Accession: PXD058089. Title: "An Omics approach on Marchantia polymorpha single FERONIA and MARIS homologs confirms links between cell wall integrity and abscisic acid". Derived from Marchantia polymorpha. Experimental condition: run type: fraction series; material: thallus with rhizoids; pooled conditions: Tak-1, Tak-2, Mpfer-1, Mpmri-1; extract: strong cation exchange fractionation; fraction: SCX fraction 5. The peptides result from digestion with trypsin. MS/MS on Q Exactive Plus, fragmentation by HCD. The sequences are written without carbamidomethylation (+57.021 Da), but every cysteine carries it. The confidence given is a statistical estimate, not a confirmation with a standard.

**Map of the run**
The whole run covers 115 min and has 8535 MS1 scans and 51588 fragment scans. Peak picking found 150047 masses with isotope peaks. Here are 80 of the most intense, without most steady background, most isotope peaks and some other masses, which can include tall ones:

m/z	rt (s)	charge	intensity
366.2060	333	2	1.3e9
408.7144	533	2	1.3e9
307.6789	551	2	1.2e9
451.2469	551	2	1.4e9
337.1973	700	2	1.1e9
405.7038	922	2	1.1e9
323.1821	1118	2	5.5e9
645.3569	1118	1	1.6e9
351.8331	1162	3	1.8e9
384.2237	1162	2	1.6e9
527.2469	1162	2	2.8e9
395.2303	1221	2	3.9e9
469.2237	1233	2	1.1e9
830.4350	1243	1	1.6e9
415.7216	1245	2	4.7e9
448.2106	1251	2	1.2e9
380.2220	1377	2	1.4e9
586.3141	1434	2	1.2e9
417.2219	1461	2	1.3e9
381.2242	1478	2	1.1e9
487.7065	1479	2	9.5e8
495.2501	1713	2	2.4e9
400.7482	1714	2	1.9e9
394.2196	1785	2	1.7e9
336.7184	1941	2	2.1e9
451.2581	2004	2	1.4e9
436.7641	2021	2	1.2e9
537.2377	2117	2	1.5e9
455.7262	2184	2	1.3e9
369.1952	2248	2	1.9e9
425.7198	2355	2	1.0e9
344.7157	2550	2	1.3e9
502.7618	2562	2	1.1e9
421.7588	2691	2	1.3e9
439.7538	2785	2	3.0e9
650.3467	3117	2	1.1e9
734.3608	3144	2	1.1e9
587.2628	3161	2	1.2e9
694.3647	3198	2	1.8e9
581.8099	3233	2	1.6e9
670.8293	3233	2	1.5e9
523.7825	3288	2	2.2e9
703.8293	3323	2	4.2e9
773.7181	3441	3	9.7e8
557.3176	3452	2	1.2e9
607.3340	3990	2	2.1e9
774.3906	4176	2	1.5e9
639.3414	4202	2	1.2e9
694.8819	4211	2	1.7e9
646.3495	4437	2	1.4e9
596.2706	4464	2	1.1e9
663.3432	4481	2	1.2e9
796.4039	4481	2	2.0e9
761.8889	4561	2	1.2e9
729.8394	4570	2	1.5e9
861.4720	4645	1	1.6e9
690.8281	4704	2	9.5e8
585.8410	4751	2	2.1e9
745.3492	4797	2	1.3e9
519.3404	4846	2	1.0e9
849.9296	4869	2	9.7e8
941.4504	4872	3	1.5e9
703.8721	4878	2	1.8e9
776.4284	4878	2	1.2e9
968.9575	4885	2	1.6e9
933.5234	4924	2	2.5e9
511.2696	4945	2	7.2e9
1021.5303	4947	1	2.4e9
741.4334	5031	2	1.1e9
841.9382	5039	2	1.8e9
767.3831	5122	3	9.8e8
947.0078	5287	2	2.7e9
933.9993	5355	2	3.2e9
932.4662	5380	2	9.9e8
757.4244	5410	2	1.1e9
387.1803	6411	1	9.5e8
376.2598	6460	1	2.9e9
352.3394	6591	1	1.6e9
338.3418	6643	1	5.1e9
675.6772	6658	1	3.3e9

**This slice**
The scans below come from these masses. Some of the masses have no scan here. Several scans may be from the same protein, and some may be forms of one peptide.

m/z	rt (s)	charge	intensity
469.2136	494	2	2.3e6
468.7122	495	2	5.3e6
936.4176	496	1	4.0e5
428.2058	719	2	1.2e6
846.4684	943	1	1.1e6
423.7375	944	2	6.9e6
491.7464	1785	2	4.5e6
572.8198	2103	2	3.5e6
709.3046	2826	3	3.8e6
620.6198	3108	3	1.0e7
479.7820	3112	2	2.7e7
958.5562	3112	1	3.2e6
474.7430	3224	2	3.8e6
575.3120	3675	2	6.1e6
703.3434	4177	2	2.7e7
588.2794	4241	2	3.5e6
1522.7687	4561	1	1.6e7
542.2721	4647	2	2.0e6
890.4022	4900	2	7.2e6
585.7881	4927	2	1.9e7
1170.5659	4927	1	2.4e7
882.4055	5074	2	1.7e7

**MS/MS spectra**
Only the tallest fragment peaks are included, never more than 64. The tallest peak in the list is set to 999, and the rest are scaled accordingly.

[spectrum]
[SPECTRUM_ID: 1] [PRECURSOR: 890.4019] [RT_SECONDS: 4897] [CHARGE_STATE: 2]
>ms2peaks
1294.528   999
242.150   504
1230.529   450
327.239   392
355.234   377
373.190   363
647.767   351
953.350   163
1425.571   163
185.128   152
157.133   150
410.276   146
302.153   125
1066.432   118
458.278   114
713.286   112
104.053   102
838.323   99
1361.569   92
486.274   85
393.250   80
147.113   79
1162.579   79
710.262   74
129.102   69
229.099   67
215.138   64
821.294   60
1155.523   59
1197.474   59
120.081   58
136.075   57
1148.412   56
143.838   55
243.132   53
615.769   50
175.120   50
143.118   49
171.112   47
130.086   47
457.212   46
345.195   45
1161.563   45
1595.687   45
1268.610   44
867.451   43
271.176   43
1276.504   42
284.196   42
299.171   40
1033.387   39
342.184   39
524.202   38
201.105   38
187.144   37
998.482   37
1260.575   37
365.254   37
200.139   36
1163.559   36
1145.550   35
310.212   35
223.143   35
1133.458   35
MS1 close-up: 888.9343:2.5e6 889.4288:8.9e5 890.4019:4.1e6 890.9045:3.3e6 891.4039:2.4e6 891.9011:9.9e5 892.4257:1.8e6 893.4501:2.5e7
Putative IDs:
- AIGLMPMIDQGEM(+15.99)DDK: near certain, 99%
Peaks accounted for:
ion	m/z
Imm-M	104.053
y1-H2O	129.102
y1-NH3	130.086
IG-CO internal	143.118
y1	147.113
a2	157.133
IG internal	171.112
b2	185.128
MP-CO internal	201.105
MP internal	229.099
b3	242.150
IGL internal	284.196
GLM internal	302.153
a4	327.239
LMP internal	342.184
b4	355.234
PMID internal	457.212
a5	458.278
b5	486.274
y4	524.202
y11-CH4SO++	615.769
y11++	647.767
y6	710.262
y12++	713.286
y7-NH3	821.294
y7	838.323
y8	953.350
y9	1066.432
y10	1197.474
y11-CH4SO	1230.529
y11	1294.528
y12-CH4SO	1361.569
y12	1425.571

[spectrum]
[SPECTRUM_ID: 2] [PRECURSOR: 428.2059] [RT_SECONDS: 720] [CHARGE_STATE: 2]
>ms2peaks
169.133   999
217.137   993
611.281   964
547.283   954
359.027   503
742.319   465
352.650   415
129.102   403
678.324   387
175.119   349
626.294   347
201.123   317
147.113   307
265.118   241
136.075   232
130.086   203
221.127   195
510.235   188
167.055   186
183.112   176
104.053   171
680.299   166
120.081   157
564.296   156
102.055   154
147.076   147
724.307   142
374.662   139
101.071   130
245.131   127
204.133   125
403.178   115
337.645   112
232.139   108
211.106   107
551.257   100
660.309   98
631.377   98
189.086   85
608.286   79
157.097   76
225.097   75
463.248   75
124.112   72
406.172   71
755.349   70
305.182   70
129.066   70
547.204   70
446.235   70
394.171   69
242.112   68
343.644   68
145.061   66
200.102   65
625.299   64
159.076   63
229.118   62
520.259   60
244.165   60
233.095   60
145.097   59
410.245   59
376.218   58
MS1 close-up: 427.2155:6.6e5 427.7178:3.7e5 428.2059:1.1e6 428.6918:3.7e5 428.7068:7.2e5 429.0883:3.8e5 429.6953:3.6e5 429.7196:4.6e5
Putative IDs:
- IMTSM(+15.99)TR: very likely, 95%
Peaks accounted for:
ion	m/z
Imm-M	104.053
y1	175.119
a2	217.137
b2	245.131
y3-NH3	406.172
y4-CH4SO	446.235
y4	510.235
y5-CH4SO	547.283
y5	611.281
y6-CH4SO	678.324
y6-H2O	724.307
y6	742.319

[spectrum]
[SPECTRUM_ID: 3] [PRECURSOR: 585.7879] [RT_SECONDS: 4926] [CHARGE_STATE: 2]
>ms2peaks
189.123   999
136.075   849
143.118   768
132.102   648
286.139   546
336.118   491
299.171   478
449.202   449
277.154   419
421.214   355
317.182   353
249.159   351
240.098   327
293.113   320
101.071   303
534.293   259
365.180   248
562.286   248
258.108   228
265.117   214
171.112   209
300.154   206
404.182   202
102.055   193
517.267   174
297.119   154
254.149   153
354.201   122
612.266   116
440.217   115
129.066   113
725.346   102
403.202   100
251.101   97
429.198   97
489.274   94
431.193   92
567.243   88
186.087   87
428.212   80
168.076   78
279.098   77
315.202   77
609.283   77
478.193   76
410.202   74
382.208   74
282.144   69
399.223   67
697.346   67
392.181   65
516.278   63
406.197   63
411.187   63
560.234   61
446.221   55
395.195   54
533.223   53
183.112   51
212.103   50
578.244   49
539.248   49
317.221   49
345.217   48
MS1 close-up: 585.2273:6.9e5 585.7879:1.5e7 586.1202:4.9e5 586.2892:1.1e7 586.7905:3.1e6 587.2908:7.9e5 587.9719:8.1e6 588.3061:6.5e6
Putative IDs:
- LGDYLYEQGI: near certain, 99%
Peaks accounted for:
ion	m/z
Imm-Q	101.071
Imm-E	102.055
y1	132.102
Imm-Y	136.075
a2	143.118
b2	171.112
QG internal	186.087
y2	189.123
EQ-H2O internal	240.098
YL-CO internal	249.159
DY-CO internal	251.101
EQ internal	258.108
YE-CO internal	265.117
YL internal	277.154
DY internal	279.098
b3	286.139
YE internal	293.113
y3-H2O	299.171
y3-NH3	300.154
y3	317.182
GDY internal	336.118
DYL internal	392.181
LYE internal	406.197
y4-H2O	428.212
y4-NH3	429.198
b4-H2O	431.193
YLY internal	440.217
y4	446.221
b4	449.202
YEQG internal	478.193
a5	534.293
b5	562.286
y5	609.283
b6	725.346

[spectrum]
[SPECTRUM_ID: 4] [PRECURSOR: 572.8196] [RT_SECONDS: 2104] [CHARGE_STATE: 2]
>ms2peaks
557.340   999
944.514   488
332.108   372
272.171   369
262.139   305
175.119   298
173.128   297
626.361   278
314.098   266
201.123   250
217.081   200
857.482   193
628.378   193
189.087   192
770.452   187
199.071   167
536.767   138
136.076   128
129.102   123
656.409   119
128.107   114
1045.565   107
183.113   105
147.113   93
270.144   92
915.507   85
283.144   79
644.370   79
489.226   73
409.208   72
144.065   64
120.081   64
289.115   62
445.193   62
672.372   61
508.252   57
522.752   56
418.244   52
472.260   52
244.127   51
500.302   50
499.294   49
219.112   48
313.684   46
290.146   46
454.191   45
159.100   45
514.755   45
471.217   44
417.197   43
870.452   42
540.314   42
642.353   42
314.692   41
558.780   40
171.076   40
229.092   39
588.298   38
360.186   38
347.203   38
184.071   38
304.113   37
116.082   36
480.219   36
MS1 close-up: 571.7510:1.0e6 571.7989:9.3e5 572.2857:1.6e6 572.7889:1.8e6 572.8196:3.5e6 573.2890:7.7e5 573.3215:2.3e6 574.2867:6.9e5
Putative IDs:
- VTSSNVPITAR: near certain, 99%
Peaks accounted for:
ion	m/z
TS-H2O internal	171.076
a2	173.128
y1	175.119
b2-H2O	183.113
TS internal	189.087
b2	201.123
b3-H2O	270.144
SSN internal	289.115
y3	347.203
b5-H2O	471.217
b5	489.226
y5-NH3	540.314
y5	557.340
b6	588.298
y6	656.409
y7	770.452
y8	857.482
y9	944.514
y10	1045.565

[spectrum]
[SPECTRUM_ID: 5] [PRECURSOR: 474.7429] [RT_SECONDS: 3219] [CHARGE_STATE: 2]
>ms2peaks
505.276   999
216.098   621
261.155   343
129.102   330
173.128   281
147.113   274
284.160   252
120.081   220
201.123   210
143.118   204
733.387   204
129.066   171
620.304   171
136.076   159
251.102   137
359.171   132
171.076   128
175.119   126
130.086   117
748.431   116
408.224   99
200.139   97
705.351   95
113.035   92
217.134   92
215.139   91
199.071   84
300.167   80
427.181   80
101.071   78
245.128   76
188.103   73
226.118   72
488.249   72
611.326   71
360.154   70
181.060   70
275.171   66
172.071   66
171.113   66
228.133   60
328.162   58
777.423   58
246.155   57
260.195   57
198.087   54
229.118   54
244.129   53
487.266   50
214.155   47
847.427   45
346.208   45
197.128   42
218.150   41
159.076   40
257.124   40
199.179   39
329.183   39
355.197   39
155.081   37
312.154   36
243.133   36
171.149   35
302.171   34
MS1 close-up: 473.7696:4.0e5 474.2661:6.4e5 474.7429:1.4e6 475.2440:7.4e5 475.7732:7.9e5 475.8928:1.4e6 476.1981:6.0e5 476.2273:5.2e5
Putative IDs:
- TNLDPFNK: near certain, 99%
Peaks accounted for:
ion	m/z
Imm-F	120.081
y1-H2O	129.102
y1-NH3	130.086
y1	147.113
a2	188.103
b2-H2O	198.087
b2-NH3	199.071
NL-CO internal	200.139
LD-CO internal	201.123
b2	216.098
PF-CO internal	217.134
NL internal	228.133
LD internal	229.118
y2-NH3	244.129
PF internal	245.128
y2	261.155
b3-NH3	312.154
b3	329.183
PFN internal	359.171
DPF internal	360.154
y3	408.224
b4-NH3	427.181
y4-H2O	487.266
y4-NH3	488.249
y4	505.276
y5	620.304
y6	733.387
y7	847.427

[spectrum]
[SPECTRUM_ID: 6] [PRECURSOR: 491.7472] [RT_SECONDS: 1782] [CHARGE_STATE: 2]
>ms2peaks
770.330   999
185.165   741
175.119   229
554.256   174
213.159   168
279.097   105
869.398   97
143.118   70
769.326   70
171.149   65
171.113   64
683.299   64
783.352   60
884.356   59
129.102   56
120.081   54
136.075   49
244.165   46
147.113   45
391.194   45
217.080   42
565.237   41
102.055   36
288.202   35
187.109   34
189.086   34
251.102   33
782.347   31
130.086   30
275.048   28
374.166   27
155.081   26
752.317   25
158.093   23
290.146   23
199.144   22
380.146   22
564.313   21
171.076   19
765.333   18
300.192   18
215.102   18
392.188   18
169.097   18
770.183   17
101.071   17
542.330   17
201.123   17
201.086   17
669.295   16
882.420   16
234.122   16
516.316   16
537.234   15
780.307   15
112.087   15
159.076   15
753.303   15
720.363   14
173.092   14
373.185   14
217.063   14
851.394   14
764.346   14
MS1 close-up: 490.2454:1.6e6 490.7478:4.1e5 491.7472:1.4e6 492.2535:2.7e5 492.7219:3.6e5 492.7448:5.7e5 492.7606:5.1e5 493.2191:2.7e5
Putative IDs:
- LVSEYTDR: near certain, 99%
Peaks accounted for:
ion	m/z
Imm-E	102.055
Imm-R-NH3	112.087
Imm-Y	136.075
y1-NH3	158.093
VS-H2O internal	169.097
y1	175.119
a2	185.165
VS internal	187.109
SE-CO internal	189.086
b2	213.159
SE internal	217.080
y2	290.146
b3	300.192
y3-H2O	373.185
y3-NH3	374.166
SEY internal	380.146
y3	391.194
y4-NH3	537.234
y4	554.256
y5	683.299
y6-H2O	752.317
y6-NH3	753.303
y6	770.330
y7-H2O	851.394
y7	869.398

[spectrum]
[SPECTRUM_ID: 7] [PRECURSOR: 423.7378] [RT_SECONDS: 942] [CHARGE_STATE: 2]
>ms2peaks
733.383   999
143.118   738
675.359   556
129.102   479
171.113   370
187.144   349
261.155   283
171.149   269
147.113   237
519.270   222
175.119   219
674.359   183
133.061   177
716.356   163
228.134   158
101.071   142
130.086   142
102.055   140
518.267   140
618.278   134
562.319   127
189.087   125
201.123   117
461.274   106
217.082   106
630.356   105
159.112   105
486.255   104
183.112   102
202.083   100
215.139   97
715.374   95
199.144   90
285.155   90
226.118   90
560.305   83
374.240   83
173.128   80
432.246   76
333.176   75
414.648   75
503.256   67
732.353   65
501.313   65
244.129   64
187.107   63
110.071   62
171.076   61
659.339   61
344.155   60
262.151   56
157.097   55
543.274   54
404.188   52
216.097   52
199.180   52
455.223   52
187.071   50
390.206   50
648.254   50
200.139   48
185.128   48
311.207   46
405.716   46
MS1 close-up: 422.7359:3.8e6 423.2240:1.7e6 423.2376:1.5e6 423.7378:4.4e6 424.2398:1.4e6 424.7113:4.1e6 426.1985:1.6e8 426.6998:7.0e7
Putative IDs:
- IGNTSLNK: near certain, 99%
Peaks accounted for:
ion	m/z
y1-H2O	129.102
y1-NH3	130.086
a2	143.118
y1	147.113
b2	171.113
y2-NH3	244.129
y2	261.155
b3	285.155
y3	374.240
b5-H2O	455.223
y4	461.274
y5	562.319
y6-NH3	659.339
y7-H2O	715.374
y7-NH3	716.356
y7	733.383

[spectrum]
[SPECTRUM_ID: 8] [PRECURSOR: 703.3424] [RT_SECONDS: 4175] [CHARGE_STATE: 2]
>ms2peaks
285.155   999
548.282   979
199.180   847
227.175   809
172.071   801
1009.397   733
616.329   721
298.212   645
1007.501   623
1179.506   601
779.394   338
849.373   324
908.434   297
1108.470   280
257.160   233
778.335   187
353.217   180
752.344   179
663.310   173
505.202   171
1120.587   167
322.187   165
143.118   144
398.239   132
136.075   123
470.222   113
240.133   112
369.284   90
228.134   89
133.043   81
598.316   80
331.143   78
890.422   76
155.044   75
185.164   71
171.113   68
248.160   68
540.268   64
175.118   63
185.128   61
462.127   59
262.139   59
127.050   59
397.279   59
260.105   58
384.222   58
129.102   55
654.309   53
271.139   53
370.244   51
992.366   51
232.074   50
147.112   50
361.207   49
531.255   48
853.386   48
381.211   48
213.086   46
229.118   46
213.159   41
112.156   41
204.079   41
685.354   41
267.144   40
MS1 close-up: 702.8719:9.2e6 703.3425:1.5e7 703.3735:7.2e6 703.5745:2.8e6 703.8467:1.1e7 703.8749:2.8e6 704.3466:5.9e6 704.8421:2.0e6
Putative IDs:
- IIAVCADDPEFR: near certain, 99%
Peaks accounted for:
ion	m/z
Imm-C(cam)	133.043
AV-CO internal	143.118
AV internal	171.113
y1	175.118
IA internal	185.128
a2	199.180
CA-CO internal	204.079
DP internal	213.086
b2	227.175
CA internal	232.074
VC internal	260.105
b3	298.212
y2	322.187
AVC internal	331.143
a4	369.284
b4	397.279
CADD internal	462.127
y8++	505.202
y4-NH3	531.255
y4	548.282
y5	663.310
y6	778.335
y7	849.373
y8-NH3	992.366
y8	1009.397
y9	1108.470
y10	1179.506

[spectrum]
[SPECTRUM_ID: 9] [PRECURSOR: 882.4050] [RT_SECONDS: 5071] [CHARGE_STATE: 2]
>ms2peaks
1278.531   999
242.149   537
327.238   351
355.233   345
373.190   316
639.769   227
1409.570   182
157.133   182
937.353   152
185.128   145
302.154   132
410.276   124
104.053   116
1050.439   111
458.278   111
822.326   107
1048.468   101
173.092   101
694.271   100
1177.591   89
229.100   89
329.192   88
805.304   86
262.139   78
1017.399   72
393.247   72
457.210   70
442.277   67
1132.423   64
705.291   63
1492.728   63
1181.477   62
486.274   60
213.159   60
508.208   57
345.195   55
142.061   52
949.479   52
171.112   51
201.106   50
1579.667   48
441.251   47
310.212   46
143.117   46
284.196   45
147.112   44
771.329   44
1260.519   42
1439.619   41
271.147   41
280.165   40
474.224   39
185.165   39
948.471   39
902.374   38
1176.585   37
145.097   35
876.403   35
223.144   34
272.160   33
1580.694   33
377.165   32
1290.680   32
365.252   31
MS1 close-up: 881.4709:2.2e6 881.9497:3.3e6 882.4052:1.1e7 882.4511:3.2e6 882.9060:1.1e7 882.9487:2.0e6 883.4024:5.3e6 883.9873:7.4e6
Compared with scan 1, the neutral mass is about 15.99 Da lighter. Recurring here: scan 1's b2, b3, b4, b5 and y1. Shifted by that mass: scan 1's y4 to 508.208, y6 to 694.271, y7 to 822.326, y8 to 937.353, y9 to 1050.439.
Putative IDs:
- AIGLMPMIDQGEMDDK: near certain, 99%
Peaks accounted for:
ion	m/z
Imm-M	104.053
IG-CO internal	143.117
y1	147.112
a2	157.133
IG internal	171.112
b2	185.128
MP-CO internal	201.106
MP internal	229.100
b3	242.149
y2	262.139
IGL internal	284.196
GLM internal	302.154
a4	327.238
b4	355.233
y3	377.165
PMID internal	457.210
a5	458.278
b5	486.274
y4	508.208
y11++	639.769
y6	694.271
y12++	705.291
y7-NH3	805.304
y7	822.326
y8	937.353
y9	1050.439
y10	1181.477
y11-H2O	1260.519
y11	1278.531
y12	1409.570
y14	1579.667

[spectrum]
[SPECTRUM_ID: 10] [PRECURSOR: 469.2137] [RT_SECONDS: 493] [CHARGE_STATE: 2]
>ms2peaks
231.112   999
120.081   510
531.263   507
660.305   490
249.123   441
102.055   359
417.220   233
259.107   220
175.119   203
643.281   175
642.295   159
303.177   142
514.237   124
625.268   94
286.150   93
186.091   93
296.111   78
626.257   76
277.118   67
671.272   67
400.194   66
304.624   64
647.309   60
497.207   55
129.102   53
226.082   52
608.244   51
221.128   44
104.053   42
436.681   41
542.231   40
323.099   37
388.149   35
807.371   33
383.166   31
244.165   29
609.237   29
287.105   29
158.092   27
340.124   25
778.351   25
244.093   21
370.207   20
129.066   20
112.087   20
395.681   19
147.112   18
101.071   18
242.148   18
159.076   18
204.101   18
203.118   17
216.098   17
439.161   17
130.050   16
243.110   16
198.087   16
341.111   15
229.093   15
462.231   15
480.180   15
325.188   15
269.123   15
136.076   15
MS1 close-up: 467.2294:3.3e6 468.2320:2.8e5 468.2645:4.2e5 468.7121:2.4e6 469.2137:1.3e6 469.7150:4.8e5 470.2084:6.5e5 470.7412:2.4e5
Putative IDs:
- EFENNQR at M+1: near certain, 99%
Peaks accounted for:
ion	m/z
Imm-Q	101.071
a1	102.055
Imm-R-NH3	112.087
Imm-F	120.081
y1-NH3	158.092
y1	175.119
EN-CO internal	216.098
EN-H2O internal	226.082
NN internal	229.093
NQ internal	243.110
EN internal	244.093
a2	249.123
b2-H2O	259.107
b2	277.118
y2-NH3	286.150
y2	303.177
b3-H2O	388.149
y6-NH3++	395.681
y3-NH3	400.194
y3	417.220
y4-NH3	514.237
y4	531.263
y5-H2O	642.295
y5-NH3	643.281
y5	660.305
y6	807.371

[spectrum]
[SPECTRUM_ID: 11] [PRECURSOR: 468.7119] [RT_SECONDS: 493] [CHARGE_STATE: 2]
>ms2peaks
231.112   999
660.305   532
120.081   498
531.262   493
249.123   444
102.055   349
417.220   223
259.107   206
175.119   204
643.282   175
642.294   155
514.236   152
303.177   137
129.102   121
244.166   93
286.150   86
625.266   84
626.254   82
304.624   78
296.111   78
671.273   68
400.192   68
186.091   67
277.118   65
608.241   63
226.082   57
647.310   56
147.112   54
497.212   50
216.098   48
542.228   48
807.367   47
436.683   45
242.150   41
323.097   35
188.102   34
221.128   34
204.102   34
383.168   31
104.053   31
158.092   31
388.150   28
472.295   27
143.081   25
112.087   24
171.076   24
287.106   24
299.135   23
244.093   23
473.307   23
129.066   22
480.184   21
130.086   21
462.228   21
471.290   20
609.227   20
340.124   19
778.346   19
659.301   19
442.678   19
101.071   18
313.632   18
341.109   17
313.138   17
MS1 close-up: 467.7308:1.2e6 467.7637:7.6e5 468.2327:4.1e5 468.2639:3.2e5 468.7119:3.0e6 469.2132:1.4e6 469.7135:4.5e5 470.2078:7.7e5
Putative IDs:
- EFENNQR: near certain, 99%
Peaks accounted for:
ion	m/z
Imm-Q	101.071
a1	102.055
Imm-R-NH3	112.087
Imm-F	120.081
y1-NH3	158.092
y1	175.119
EN-CO internal	216.098
EN-H2O internal	226.082
EN internal	244.093
a2	249.123
b2-H2O	259.107
b2	277.118
y2-NH3	286.150
y2	303.177
b3-H2O	388.150
y3-NH3	400.192
y3	417.220
y4-NH3	514.236
y4	531.262
y5-H2O	642.294
y5-NH3	643.282
y5	660.305
y6	807.367

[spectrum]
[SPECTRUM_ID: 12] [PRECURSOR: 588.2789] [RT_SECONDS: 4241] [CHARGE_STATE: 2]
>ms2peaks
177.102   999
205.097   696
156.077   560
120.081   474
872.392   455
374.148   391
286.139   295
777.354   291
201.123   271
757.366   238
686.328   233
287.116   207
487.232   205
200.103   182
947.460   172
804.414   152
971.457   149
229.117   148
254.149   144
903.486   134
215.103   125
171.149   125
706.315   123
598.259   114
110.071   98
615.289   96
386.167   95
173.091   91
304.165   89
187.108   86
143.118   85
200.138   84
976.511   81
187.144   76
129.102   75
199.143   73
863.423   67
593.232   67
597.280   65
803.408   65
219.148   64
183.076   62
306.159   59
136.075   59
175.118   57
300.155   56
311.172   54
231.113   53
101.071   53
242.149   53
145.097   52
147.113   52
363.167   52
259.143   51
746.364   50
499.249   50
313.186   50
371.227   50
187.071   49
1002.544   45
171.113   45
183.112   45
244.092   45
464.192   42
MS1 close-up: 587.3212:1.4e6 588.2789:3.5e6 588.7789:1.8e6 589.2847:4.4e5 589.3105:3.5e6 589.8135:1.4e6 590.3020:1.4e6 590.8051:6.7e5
Putative IDs:
- GFVDAAQISMH: near certain, 99%
Peaks accounted for:
ion	m/z
Imm-Q	101.071
Imm-H	110.071
Imm-F	120.081
y1	156.077
a2	177.102
IS-H2O internal	183.112
DA internal	187.071
VD-CO internal	187.108
AQ internal	200.103
IS internal	201.123
b2	205.097
VD internal	215.103
QI internal	242.149
VDA internal	286.139
y2	287.116
b3	304.165
AQI internal	313.186
y3	374.148
DAAQ internal	386.167
y4	487.232
y5-H2O	597.280
y5-NH3	598.259
y5	615.289
y6	686.328
y7	757.366
y8	872.392
y9	971.457

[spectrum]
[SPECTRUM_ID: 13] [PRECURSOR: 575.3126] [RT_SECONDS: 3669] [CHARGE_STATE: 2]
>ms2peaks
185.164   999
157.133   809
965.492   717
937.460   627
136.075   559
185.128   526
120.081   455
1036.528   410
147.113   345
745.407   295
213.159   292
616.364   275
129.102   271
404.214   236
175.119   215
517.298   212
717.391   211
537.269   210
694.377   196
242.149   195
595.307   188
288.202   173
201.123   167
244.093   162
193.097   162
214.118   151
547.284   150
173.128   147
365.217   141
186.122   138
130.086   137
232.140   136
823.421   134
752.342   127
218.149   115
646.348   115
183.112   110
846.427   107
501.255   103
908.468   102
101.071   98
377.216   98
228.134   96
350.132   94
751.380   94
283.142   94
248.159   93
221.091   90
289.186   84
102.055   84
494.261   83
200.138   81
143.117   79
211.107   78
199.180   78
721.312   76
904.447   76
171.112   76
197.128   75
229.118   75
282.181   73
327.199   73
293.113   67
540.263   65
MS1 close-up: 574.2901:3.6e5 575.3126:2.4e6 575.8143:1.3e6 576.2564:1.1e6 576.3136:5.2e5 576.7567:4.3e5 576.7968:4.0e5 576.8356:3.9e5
Putative IDs:
- LAGYEVIDAAK: near certain, 99%
Peaks accounted for:
ion	m/z
Imm-E	102.055
y1-H2O	129.102
y1-NH3	130.086
Imm-Y	136.075
y1	147.113
a2	157.133
b2	185.128
VI-CO internal	185.164
GY-CO internal	193.097
y2-H2O	200.138
y2-NH3	201.123
EV-H2O internal	211.107
VI internal	213.159
y2	218.149
GY internal	221.091
EV internal	229.118
b3	242.149
y3	289.186
YE internal	293.113
GYE internal	350.132
y4	404.214
y5	517.298
y6	616.364
y7	745.407
y8	908.468
y9	965.492
y10	1036.528

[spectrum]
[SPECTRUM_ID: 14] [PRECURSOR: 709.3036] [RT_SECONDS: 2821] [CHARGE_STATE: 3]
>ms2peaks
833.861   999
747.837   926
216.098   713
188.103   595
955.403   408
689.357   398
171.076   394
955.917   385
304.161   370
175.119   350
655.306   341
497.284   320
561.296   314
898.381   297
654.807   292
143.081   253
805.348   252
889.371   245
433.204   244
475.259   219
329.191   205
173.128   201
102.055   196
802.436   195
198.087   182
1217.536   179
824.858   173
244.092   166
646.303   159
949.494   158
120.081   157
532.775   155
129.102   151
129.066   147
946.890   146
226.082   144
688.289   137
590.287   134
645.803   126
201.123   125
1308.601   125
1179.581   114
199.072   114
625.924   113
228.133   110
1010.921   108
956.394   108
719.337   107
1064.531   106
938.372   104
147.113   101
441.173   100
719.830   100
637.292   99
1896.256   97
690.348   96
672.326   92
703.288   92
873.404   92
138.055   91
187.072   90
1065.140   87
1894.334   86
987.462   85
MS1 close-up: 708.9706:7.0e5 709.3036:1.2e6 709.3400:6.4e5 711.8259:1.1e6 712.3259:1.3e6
Putative IDs:
- NTNEGDGEEDDFIQKEER at M+1: near certain, 99%
Peaks accounted for:
ion	m/z
Imm-E	102.055
Imm-F	120.081
y1	175.119
EG internal	187.072
a2	188.103
b2-H2O	198.087
b2-NH3	199.072
b2	216.098
NE-H2O internal	226.082
NE internal	244.092
y2	304.161
y3	433.204
b4-H2O	441.173
y7++	475.259
y8++	532.775
y4	561.296
y9++	590.287
y10-H2O++	645.803
y10-NH3++	646.303
y10++	654.807
y10++ M+1	655.306
y5-NH3	672.326
y5	689.357
precursor-NH3+++	703.288
y11++	719.337
y12++	747.837
y6	802.436
y13++	805.348
y14-H2O++	824.858
y14++	833.861
y15-H2O++	889.371
y15++	898.381
y16-NH3++	946.890
y7	949.494
y16++	955.403
y8	1064.531
y10	1308.601

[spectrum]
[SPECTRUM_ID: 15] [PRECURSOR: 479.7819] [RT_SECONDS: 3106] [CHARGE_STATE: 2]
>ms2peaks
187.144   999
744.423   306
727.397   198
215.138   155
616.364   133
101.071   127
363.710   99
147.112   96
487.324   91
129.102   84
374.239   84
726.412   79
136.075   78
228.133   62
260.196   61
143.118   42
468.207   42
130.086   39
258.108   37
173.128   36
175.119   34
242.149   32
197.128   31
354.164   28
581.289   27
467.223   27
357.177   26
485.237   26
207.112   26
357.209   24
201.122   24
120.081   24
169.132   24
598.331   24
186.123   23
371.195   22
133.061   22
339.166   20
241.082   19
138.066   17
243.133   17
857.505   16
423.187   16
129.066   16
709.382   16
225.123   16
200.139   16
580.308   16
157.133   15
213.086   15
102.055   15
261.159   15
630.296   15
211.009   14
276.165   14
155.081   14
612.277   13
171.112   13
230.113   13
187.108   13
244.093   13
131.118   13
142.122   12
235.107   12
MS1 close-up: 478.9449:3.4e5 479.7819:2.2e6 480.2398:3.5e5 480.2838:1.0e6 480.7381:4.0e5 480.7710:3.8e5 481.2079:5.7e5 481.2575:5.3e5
Putative IDs:
- TLQELNLK: near certain, 99%
Peaks accounted for:
ion	m/z
Imm-Q	101.071
Imm-E	102.055
y1-H2O	129.102
y1-NH3	130.086
y1	147.112
a2	187.144
b2-H2O	197.128
LN-CO internal	200.139
b2	215.138
EL-H2O internal	225.123
LN internal	228.133
QE-CO internal	230.113
LQ internal	242.149
EL internal	243.133
QE internal	258.108
y2	260.196
ELN-H2O internal	339.166
ELN internal	357.177
y3-NH3	357.209
y6-H2O++	363.710
y3	374.239
QELN internal	485.237
y4	487.324
y5	616.364
y6-H2O	726.412
y6-NH3	727.397
y6	744.423
y7	857.505

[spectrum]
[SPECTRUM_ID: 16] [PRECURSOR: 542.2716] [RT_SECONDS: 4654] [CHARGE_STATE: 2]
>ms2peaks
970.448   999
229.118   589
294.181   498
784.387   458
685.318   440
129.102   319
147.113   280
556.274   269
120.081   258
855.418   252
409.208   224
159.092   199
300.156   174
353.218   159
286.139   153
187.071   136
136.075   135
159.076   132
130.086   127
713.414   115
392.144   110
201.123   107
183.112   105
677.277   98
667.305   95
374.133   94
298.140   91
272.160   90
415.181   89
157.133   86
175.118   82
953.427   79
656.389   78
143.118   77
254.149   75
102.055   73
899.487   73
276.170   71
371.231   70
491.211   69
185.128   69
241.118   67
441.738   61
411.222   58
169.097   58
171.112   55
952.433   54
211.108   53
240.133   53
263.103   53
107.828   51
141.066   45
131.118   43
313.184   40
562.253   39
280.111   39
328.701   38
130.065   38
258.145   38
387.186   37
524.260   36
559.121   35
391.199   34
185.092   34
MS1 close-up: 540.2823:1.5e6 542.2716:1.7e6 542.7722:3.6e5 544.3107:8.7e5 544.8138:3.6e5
Putative IDs:
- LGESQSSTFK: likely, 75%
Peaks accounted for:
ion	m/z
Imm-E	102.055
Imm-F	120.081
y1-H2O	129.102
y1-NH3	130.086
a2	143.118
y1	147.113
b2	171.112
a3	272.160
y2-H2O	276.170
y2	294.181
b3	300.156
b4	387.186
y7	784.387
y9-H2O	952.433
y9-NH3	953.427
y9	970.448

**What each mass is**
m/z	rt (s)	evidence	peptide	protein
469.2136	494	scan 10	EFENNQR at M+1	CREG-like beta-barrel domain-containing protein (A0AAF6AQ98)
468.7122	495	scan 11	EFENNQR	CREG-like beta-barrel domain-containing protein (A0AAF6AQ98)
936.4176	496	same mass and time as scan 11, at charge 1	EFENNQR	CREG-like beta-barrel domain-containing protein (A0AAF6AQ98)
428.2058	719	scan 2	IMTSM(+15.99)TR	inorganic diphosphatase (A0A176WL49)
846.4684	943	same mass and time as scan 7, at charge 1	IGNTSLNK	inorganic diphosphatase (A0A176WL49)
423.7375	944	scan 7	IGNTSLNK	inorganic diphosphatase (A0A176WL49)
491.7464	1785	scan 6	LVSEYTDR	Uncharacterized protein (A0AAF6BZ56)
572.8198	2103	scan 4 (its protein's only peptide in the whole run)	VTSSNVPITAR	GPI inositol-deacylase (A0A176W3C1) (rests on one peptide)
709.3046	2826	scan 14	NTNEGDGEEDDFIQKEER at M+1	Uncharacterized protein (A0AAF6BZ56)
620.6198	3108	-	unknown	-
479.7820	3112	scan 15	TLQELNLK	CREG-like beta-barrel domain-containing protein (A0AAF6AQ98)
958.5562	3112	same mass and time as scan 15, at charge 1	TLQELNLK	CREG-like beta-barrel domain-containing protein (A0AAF6AQ98)
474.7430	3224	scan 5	TNLDPFNK	Uncharacterized protein (A0AAF6BZ56)
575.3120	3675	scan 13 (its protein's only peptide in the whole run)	LAGYEVIDAAK	a variant or close relative of Peroxidase (A0A176VMZ6) (rests on one peptide)
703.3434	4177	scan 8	IIAVCADDPEFR	inorganic diphosphatase (A0A176WL49)
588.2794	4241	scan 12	GFVDAAQISMH	Profilin (A0A176W451)
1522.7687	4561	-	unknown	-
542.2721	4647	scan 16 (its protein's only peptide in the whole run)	LGESQSSTFK (uncertain)	Uncharacterized protein (A0A2R6X2X8), if the peptide is right (rests on one peptide)
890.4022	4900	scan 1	AIGLMPMIDQGEM(+15.99)DDK	inorganic diphosphatase (A0A176WL49)
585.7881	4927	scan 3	LGDYLYEQGI	Profilin (A0A176W451)
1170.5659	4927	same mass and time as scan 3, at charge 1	LGDYLYEQGI	Profilin (A0A176W451)
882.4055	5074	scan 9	AIGLMPMIDQGEMDDK	inorganic diphosphatase (A0A176WL49)

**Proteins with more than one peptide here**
- Scans 1, 2, 7, 8 and 9: 4 peptides of inorganic diphosphatase (AXG93_1913s1340, A0A176WL49). These scans cover residues 142-149, 151-157 and 251-278 of its 350 residues.
- Scans 3 and 12: 2 peptides of Profilin (AXG93_2015s1300, A0A176W451). These scans cover residues 91-101 and 160-169 of its 169 residues.
- Scans 5, 6 and 14: 3 peptides of Uncharacterized protein (Mp_7g13400, A0AAF6BZ56). These scans cover residues 890-907, 1335-1342 and 1474-1481 of its 1487 residues.
- Scans 10, 11 and 15: 2 peptides of CREG-like beta-barrel domain-containing protein (Mp_1g14870, A0AAF6AQ98). These scans cover residues 138-144 and 351-358 of its 433 residues.